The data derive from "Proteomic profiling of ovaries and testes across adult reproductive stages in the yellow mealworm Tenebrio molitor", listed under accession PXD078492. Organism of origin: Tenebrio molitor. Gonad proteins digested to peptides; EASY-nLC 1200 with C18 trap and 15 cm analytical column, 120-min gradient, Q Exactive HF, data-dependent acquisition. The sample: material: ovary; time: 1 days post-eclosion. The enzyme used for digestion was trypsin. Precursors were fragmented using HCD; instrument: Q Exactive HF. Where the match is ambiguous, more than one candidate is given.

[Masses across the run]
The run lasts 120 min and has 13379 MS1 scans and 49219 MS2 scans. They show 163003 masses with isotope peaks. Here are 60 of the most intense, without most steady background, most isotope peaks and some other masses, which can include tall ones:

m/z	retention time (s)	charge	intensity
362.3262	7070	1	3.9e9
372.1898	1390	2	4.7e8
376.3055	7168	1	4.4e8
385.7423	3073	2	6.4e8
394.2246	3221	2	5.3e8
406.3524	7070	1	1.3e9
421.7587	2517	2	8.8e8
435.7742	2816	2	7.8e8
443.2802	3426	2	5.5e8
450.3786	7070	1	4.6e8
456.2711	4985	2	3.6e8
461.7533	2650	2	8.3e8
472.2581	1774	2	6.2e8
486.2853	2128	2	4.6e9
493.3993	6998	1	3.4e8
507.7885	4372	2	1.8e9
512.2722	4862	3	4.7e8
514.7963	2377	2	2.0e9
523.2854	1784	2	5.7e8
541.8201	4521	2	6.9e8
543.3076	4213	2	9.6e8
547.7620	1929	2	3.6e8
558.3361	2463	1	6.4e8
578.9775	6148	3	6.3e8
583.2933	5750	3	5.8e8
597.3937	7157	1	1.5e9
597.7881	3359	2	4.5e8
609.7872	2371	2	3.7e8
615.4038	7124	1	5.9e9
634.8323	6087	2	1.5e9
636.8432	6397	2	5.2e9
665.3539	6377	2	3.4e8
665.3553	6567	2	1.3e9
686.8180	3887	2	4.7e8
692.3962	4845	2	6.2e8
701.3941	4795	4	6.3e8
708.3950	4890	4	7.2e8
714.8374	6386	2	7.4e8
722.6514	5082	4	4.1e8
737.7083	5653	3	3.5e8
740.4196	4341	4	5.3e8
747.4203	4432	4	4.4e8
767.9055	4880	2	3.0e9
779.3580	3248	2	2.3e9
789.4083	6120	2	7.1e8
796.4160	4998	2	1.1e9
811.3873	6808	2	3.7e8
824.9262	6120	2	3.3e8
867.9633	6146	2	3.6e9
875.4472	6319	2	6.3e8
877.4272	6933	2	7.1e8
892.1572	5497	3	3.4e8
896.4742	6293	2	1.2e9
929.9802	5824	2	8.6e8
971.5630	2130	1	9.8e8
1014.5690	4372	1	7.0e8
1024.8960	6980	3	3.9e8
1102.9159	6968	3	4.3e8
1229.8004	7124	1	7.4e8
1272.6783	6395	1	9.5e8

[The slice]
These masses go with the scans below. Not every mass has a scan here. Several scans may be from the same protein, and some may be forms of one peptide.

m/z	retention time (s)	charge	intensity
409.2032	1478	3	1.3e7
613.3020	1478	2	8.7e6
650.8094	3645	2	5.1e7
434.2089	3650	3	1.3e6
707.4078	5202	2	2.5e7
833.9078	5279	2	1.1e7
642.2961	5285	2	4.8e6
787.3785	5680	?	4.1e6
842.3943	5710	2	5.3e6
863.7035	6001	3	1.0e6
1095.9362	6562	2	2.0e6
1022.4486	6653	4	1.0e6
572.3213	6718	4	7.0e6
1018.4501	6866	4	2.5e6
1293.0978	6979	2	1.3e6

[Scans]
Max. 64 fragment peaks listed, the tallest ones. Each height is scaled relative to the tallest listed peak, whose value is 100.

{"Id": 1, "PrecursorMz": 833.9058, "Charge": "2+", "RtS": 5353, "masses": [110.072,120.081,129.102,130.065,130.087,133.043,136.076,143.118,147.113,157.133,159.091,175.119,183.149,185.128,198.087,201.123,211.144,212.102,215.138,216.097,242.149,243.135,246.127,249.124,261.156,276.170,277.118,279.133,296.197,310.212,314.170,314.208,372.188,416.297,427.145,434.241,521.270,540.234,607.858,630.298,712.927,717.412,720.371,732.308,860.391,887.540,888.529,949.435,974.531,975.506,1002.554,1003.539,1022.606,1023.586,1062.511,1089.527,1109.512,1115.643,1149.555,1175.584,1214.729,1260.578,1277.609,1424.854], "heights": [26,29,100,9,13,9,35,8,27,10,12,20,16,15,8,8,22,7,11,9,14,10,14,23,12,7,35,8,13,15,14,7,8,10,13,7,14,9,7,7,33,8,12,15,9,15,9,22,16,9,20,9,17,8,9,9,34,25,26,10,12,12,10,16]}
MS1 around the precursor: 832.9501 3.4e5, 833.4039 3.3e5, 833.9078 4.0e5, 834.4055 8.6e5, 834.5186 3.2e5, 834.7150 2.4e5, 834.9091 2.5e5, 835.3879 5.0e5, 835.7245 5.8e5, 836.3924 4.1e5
Peptide: EFIQSINDAQSTWK (99%)
Matched peaks:
147.113  y1+
434.241  y3+
521.270  y4+
720.371  y6+
949.435  y8+
1062.511  y9+
1149.555  y10+
1277.609  y11+
277.118  b2+
129.102  y1-H2O+
130.087  y1-NH3+
1260.578  y11-NH3+
630.298  y11-H2O++
372.188  b3-H2O+
249.124  a2+
120.081  immonium F
159.091  immonium W

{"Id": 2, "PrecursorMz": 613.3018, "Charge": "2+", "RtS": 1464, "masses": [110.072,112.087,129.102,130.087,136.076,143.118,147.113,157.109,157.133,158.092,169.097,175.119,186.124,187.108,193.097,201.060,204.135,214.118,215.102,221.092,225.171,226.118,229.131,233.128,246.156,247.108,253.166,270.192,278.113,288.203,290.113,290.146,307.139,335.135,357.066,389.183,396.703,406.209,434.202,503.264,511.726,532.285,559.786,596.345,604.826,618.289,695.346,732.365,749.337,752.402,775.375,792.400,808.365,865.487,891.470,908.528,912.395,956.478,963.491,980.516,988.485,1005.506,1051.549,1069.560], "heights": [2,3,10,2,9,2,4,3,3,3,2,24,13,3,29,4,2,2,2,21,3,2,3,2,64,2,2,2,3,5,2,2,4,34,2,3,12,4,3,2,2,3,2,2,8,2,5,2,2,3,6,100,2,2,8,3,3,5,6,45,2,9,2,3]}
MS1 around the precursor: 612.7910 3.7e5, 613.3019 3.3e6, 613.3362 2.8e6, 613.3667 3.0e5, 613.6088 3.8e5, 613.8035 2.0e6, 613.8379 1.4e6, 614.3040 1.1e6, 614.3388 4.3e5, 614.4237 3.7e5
Peptide: GYNVPYNKDR (99%)
Matched peaks:
175.119  y1+
290.146  y2+
532.285  y4+
695.346  y5+
792.400  y6+
396.703  y6++
891.470  y7+
1005.506  y8+
503.264  y8++
221.092  b2+
335.135  b3+
434.202  b4+
808.365  b7+
157.109  y1-H2O+
158.092  y1-NH3+
775.375  y6-NH3+
988.485  y8-NH3+
193.097  a2+
307.139  a3+
406.209  a4+
186.124  NV-CO internal
214.118  NV internal
278.113  YN internal
618.289  PYNKD internal
112.087  immonium R-NH3
136.076  immonium Y

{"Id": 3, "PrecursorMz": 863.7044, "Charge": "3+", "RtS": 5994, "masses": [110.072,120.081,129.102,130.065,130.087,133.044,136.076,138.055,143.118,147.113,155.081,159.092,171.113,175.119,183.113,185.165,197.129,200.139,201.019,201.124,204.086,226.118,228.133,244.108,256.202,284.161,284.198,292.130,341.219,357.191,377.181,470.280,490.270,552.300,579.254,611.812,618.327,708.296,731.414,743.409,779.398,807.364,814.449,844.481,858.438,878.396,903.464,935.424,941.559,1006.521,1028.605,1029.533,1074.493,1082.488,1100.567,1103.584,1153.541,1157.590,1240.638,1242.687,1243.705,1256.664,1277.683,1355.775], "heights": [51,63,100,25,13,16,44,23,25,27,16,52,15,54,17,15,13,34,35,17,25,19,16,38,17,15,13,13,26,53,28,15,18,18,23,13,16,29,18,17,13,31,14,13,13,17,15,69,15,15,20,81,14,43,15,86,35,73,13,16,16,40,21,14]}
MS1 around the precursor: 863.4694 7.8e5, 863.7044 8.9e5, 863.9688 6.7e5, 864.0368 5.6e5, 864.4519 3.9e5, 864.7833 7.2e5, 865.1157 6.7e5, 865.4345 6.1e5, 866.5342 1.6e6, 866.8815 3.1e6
Peptide: EIRDQGSC[+57.0215]GSC[+57.0215]WAFGAVEAMSDR (90%)
Matched peaks:
175.119  y1+
377.181  y3+
579.254  y5+
708.296  y6+
807.364  y7+
878.396  y8+
935.424  y9+
1082.488  y10+
1153.541  y11+
228.133  GAV internal
120.081  immonium F
133.044  immonium C(cam)
159.092  immonium W

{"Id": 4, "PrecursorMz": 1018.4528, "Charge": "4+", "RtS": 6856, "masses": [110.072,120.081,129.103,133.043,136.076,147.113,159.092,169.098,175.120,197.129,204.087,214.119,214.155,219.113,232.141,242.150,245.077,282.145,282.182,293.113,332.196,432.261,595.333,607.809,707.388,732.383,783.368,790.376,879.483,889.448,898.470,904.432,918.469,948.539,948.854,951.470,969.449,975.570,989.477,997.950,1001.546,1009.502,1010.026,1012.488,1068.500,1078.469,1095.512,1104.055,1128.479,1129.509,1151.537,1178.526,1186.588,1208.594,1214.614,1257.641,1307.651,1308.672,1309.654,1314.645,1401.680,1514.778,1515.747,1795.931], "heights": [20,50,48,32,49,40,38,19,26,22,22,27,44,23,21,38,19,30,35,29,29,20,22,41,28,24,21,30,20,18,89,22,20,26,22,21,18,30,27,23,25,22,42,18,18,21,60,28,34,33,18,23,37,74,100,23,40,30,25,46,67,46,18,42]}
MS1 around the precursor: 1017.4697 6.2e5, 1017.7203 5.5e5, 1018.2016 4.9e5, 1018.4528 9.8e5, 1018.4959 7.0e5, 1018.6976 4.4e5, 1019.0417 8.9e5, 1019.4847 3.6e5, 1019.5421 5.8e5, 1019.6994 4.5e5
Peptide: GSINVHVSADDLVSC[+57.0215]C[+57.0215]VTC[+57.0215]GMGC[+57.0215]NGGFPGAAWHYWVK via the M+2 peak (90%)
Matched peaks:
147.113  y1+
432.261  y3+
595.333  y4+
732.383  y5+
918.469  y6+
1214.614  y10+
607.809  y10++
969.449  y17++
997.950  y18++
1128.479  y20++
707.388  b7+
1095.512  b11+
1208.594  b12+
1307.651  b13+
129.103  y1-H2O+
1401.680  y12-NH3+
1078.469  b11-NH3+
110.072  immonium H
120.081  immonium F
133.043  immonium C(cam)
136.076  immonium Y
159.092  immonium W

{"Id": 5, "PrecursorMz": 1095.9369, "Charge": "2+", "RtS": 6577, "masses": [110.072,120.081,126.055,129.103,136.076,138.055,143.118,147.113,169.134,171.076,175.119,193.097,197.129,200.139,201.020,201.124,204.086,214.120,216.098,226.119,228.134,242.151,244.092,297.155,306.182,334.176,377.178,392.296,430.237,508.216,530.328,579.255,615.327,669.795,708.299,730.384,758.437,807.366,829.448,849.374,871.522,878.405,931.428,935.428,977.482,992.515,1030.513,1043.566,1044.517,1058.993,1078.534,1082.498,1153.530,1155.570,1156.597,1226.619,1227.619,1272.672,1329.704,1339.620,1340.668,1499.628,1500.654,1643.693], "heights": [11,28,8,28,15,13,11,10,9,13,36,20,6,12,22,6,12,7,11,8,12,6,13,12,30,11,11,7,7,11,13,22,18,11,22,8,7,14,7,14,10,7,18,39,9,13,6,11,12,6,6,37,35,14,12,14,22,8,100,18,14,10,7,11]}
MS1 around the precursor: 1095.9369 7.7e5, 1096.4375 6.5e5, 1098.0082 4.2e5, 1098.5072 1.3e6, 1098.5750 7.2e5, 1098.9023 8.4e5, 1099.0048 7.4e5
Compared with scan 3, this peptide measures about 398.23 Da lighter. Recurring here: that scan's y3+, y5+, y6+, y7+, y8+, y9+, y10+ and y11+.
Peptide: DQGSC[+57.0215]GSC[+57.0215]WAFGAVEAMSDR (99%)
Matched peaks:
175.119  y1+
377.178  y3+
508.216  y4+
579.255  y5+
708.299  y6+
807.366  y7+
878.405  y8+
935.428  y9+
1082.498  y10+
1153.530  y11+
1339.620  y12+
1499.628  y13+
1643.693  y15+
244.092  b2+
216.098  a2+
228.134  GAV internal
120.081  immonium F

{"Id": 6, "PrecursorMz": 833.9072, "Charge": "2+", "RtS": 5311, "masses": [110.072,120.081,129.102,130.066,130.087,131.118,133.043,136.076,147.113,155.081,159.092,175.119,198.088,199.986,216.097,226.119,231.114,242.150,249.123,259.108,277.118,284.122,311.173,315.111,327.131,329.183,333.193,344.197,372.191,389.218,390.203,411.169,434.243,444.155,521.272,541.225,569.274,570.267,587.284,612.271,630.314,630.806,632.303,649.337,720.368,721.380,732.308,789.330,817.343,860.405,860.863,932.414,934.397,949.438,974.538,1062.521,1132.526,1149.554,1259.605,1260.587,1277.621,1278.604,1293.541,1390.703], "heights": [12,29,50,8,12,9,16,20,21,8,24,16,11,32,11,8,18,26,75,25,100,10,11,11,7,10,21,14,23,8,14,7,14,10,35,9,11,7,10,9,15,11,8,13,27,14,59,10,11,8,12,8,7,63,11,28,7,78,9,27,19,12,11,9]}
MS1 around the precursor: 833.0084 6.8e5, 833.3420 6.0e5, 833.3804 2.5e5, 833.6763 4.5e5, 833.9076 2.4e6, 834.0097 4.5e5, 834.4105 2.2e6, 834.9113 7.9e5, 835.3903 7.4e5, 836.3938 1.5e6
Same precursor as scan 1. Shared peaks include scan 1's y1+, y3+, y4+, y6+, y8+, y9+, y10+ and y11+.
Peptide: EFIQSINDAQSTWK (99%)
Matched peaks:
147.113  y1+
333.193  y2+
434.243  y3+
521.272  y4+
649.337  y5+
720.368  y6+
949.438  y8+
1062.521  y9+
1149.554  y10+
1277.621  y11+
1390.703  y12+
277.118  b2+
390.203  b3+
129.102  y1-H2O+
130.087  y1-NH3+
632.303  y5-NH3+
932.414  y8-NH3+
1132.526  y10-NH3+
1259.605  y11-H2O+
1260.587  y11-NH3+
259.108  b2-H2O+
372.191  b3-H2O+
587.284  b5-H2O+
249.123  a2+
198.088  QS-H2O internal
216.097  QS internal
242.150  IQ internal
311.173  IQS-H2O internal
329.183  IQS internal
389.218  FIQ internal
120.081  immonium F
159.092  immonium W

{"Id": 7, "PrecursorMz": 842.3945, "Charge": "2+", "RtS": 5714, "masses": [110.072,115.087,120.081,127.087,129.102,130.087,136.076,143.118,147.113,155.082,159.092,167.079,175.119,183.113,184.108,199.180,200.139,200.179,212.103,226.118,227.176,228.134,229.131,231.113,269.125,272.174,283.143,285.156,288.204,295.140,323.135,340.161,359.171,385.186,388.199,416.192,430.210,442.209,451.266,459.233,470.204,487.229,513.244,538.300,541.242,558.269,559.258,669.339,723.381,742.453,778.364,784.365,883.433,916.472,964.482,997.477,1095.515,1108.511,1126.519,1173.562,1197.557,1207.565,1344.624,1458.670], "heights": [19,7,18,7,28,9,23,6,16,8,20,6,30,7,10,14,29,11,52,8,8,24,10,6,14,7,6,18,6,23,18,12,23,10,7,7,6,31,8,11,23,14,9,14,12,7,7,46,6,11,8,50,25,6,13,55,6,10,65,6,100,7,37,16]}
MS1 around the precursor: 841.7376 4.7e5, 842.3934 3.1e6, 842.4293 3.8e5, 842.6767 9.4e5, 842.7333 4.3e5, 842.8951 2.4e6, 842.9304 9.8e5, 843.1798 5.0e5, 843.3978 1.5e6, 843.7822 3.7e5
Peptide: AGPNFAENVDMSYIR (99%)
Matched peaks:
175.119  y1+
288.204  y2+
451.266  y3+
538.300  y4+
669.339  y5+
784.365  y6+
883.433  y7+
997.477  y8+
1126.519  y9+
1197.557  y10+
1344.624  y11+
1458.670  y12+
778.364  y13++
226.118  b3+
340.161  b4+
487.229  b5+
558.269  b6+
1108.511  y9-H2O+
323.135  b4-NH3+
470.204  b5-NH3+
541.242  b6-NH3+
459.233  a5+
127.087  GP-CO internal
155.082  GP internal
184.108  PN-CO internal
212.103  PN internal
269.125  GPN internal
359.171  PNF internal
416.192  GPNF internal
430.210  PNFA internal
120.081  immonium F
136.076  immonium Y

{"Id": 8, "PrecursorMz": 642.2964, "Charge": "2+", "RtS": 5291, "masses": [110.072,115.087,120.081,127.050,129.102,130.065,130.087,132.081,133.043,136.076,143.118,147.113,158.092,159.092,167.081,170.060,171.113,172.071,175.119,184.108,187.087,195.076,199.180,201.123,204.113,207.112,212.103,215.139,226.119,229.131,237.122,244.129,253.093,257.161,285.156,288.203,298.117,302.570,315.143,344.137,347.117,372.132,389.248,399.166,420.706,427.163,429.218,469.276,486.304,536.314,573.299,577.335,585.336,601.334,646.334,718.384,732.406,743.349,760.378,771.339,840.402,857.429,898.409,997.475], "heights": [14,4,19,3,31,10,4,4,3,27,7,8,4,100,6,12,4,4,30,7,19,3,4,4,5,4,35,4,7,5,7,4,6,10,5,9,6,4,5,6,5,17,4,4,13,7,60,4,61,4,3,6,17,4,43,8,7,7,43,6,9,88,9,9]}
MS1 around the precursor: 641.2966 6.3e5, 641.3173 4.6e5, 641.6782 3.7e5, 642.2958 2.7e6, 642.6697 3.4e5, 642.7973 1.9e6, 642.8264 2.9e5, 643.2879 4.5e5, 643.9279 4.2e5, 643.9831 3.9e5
Peptide: [-17.0265]-QEWPNC[+57.0215]PTIR (99%)
Matched peaks:
175.119  y1+
288.203  y2+
389.248  y3+
486.304  y4+
646.334  y5+
760.378  y6+
857.429  y7+
429.218  y7++
427.163  b3+
158.092  y1-NH3+
469.276  y4-NH3+
743.349  y6-NH3+
840.402  y7-NH3+
420.706  y7-NH3++
399.166  a3+
184.108  PN-CO internal
212.103  PN internal
215.139  TI internal
372.132  PNC[+57.0215] internal
133.043  immonium C(cam)
159.092  immonium W

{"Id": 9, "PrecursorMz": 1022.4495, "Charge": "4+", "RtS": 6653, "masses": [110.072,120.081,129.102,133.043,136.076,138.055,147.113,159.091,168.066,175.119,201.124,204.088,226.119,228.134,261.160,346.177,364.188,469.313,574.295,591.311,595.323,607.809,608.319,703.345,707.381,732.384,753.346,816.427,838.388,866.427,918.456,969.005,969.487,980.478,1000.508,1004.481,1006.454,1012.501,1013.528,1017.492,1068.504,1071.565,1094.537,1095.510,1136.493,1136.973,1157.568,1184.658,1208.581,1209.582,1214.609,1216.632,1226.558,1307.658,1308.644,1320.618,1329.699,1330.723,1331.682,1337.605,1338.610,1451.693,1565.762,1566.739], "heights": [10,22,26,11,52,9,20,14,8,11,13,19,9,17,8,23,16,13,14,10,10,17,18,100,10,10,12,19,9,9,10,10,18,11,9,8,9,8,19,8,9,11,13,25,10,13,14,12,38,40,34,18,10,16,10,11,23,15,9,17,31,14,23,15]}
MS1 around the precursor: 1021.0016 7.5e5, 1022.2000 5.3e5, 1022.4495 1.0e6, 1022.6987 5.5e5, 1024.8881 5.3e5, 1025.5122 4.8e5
Peptide: GSINVHVSADDLVSC[+57.0215]C[+57.0215]VTC[+57.0215]GM[+15.9949]GC[+57.0215]NGGFPGAAWHYWVK via the M+2 peak (75%) / GSINVHVSADDLVSC[+57.0215]C[+57.0215]VTC[+57.0215]GM[+15.9949]GC[+57.0215]N[+0.9840]GGFPGAAWHYWVK via the M+1 peak (15%)
A deamidated peptide is hard to tell from a heavier isotope of the unmodified one.
Matched peaks, assuming the first:
147.113  y1+
595.323  y4+
732.384  y5+
918.456  y6+
1214.609  y10+
607.809  y10++
1136.493  y20++
608.319  b6+
707.381  b7+
980.478  b10+
1095.510  b11+
1208.581  b12+
1307.658  b13+
129.102  y1-H2O+
226.119  PGA internal
110.072  immonium H
120.081  immonium F
133.043  immonium C(cam)
136.076  immonium Y
159.091  immonium W
1209.582  b12+ isotope

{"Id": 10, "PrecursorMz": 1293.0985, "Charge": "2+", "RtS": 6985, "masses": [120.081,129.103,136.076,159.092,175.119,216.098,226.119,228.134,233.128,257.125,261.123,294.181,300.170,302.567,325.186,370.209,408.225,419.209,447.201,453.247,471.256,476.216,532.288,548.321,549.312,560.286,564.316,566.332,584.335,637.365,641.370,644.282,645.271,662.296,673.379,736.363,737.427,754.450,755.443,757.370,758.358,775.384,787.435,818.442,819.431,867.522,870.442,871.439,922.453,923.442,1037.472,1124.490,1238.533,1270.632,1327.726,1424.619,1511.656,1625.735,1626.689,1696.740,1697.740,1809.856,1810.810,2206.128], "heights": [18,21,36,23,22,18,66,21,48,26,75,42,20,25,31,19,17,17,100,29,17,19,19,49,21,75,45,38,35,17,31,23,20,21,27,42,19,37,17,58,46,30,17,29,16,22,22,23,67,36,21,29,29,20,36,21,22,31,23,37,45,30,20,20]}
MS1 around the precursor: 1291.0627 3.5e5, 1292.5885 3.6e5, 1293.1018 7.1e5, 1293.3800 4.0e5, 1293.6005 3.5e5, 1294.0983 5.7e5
Peptide: NTPYWLIAN[+0.9840]SWNSDWGDNGVFK (60%) / NTPYWLIANSWNSDWGDNGVFK via the M+1 peak (30%)
A deamidated peptide is hard to tell from a heavier isotope of the unmodified one.
Matched peaks, assuming the first:
294.181  y2+
564.316  y5+
736.363  y7+
922.453  y8+
1037.472  y9+
1124.490  y10+
1238.533  y11+
1424.619  y12+
1511.656  y13+
1626.689  y14+
1697.740  y15+
1810.810  y16+
216.098  b2+
476.216  b4+
662.296  b5+
775.384  b6+
129.103  y1-H2O+
644.282  b5-H2O+
645.271  b5-NH3+
757.370  b6-H2O+
758.358  b6-NH3+
870.442  b7-H2O+
871.439  b7-NH3+
447.201  PYW internal
560.286  PYWL internal
120.081  immonium F
136.076  immonium Y
159.092  immonium W

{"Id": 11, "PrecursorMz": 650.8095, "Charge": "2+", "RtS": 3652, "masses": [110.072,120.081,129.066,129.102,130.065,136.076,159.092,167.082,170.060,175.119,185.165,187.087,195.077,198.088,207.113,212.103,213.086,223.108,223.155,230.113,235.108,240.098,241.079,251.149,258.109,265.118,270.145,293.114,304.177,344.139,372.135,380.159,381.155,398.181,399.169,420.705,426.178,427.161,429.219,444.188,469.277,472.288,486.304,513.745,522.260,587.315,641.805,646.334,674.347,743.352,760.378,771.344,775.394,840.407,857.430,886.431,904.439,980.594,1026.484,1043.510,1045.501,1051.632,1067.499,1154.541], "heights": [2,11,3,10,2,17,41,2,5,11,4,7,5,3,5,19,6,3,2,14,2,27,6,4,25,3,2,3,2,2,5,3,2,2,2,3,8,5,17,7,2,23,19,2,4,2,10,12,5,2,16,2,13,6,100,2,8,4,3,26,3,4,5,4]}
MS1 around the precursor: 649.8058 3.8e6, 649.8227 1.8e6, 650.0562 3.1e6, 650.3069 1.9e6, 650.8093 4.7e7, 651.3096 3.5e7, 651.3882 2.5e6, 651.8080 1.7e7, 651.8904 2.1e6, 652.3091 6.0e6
Against scan 8, this peptide measures about 17.03 Da heavier. Shared peaks include that scan's y1+, y4+, y5+, y6+, y7+ and y7++. Shifted by that mass: scan 8's b3+ to 444.188.
Peptide: QEWPNC[+57.0215]PTIR (99%)
Matched peaks:
175.119  y1+
486.304  y4+
646.334  y5+
760.378  y6+
857.430  y7+
429.219  y7++
1043.510  y8+
522.260  y8++
258.109  b2+
444.188  b3+
469.277  y4-NH3+
743.352  y6-NH3+
840.407  y7-NH3+
420.705  y7-NH3++
1026.484  y8-NH3+
513.745  y8-NH3++
1154.541  y9-H2O+
240.098  b2-H2O+
241.079  b2-NH3+
426.178  b3-H2O+
427.161  b3-NH3+
230.113  a2+
641.805  parent-H2O++
212.103  PN internal
372.135  PNC[+57.0215] internal
398.181  WPN internal
159.092  immonium W

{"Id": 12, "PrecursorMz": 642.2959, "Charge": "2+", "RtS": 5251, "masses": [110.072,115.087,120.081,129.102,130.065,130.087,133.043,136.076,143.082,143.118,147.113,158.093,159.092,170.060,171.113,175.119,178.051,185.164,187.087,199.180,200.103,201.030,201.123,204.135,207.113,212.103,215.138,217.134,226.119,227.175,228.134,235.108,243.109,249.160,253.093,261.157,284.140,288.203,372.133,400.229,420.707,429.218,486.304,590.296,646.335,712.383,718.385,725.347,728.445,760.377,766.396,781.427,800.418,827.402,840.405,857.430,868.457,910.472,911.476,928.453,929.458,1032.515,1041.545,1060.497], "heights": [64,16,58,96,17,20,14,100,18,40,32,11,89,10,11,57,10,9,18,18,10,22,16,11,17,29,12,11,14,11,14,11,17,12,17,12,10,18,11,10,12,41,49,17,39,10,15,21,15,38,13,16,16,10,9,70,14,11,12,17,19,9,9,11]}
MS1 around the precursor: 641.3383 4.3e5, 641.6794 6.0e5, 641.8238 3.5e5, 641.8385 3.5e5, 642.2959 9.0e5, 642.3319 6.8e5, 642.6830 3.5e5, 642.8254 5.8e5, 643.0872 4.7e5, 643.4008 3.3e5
Same precursor as scan 8. Shared peaks include scan 8's y1+, y2+, y4+, y5+, y6+, y7+ and y7++.
Peptide: [-17.0265]-QEWPNC[+57.0215]PTIR (99%)
Matched peaks:
175.119  y1+
288.203  y2+
486.304  y4+
646.335  y5+
760.377  y6+
857.430  y7+
429.218  y7++
158.093  y1-NH3+
840.405  y7-NH3+
420.707  y7-NH3++
372.133  PNC[+57.0215] internal
133.043  immonium C(cam)
159.092  immonium W

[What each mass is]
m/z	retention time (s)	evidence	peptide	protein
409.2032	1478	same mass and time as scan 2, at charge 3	GYNVPYNKDR	C1 family cathepsin B17 (A0A0B5J1X8)
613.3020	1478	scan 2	GYNVPYNKDR	C1 family cathepsin B17 (A0A0B5J1X8)
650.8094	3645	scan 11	QEWPNC[+57.0215]PTIR	C1 family cathepsin B17 (A0A0B5J1X8)
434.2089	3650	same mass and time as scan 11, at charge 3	QEWPNC[+57.0215]PTIR	C1 family cathepsin B17 (A0A0B5J1X8)
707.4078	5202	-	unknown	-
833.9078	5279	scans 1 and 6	EFIQSINDAQSTWK	C1 family cathepsin B17 (A0A0B5J1X8)
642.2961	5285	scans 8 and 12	[-17.0265]-QEWPNC[+57.0215]PTIR	C1 family cathepsin B17 (A0A0B5J1X8)
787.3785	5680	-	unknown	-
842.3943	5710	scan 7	AGPNFAENVDMSYIR	C1 family cathepsin B17 (A0A0B5J1X8)
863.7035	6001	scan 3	EIRDQGSC[+57.0215]GSC[+57.0215]WAFGAVEAMSDR	C1 family cathepsin B17 (A0A0B5J1X8)
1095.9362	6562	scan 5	DQGSC[+57.0215]GSC[+57.0215]WAFGAVEAMSDR	C1 family cathepsin B17 (A0A0B5J1X8)
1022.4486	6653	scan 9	GSINVHVSADDLVSC[+57.0215]C[+57.0215]VTC[+57.0215]GM[+15.9949]GC[+57.0215]NGGFPGAAWHYWVK via the M+2 peak (uncertain)	C1 family cathepsin B17 (A0A0B5J1X8)
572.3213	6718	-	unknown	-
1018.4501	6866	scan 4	GSINVHVSADDLVSC[+57.0215]C[+57.0215]VTC[+57.0215]GMGC[+57.0215]NGGFPGAAWHYWVK via the M+2 peak	C1 family cathepsin B17 (A0A0B5J1X8)
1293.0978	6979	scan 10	NTPYWLIAN[+0.9840]SWNSDWGDNGVFK (uncertain)	a variant or close relative of C1 family cathepsin B17 (A0A0B5J1X8)

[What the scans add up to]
- Scans 1, 2, 3, 4, 5, 6, 7, 8, 9, 10, 11 and 12: 8 peptides of C1 family cathepsin B17 (A0A0B5J1X8) or of its close relatives.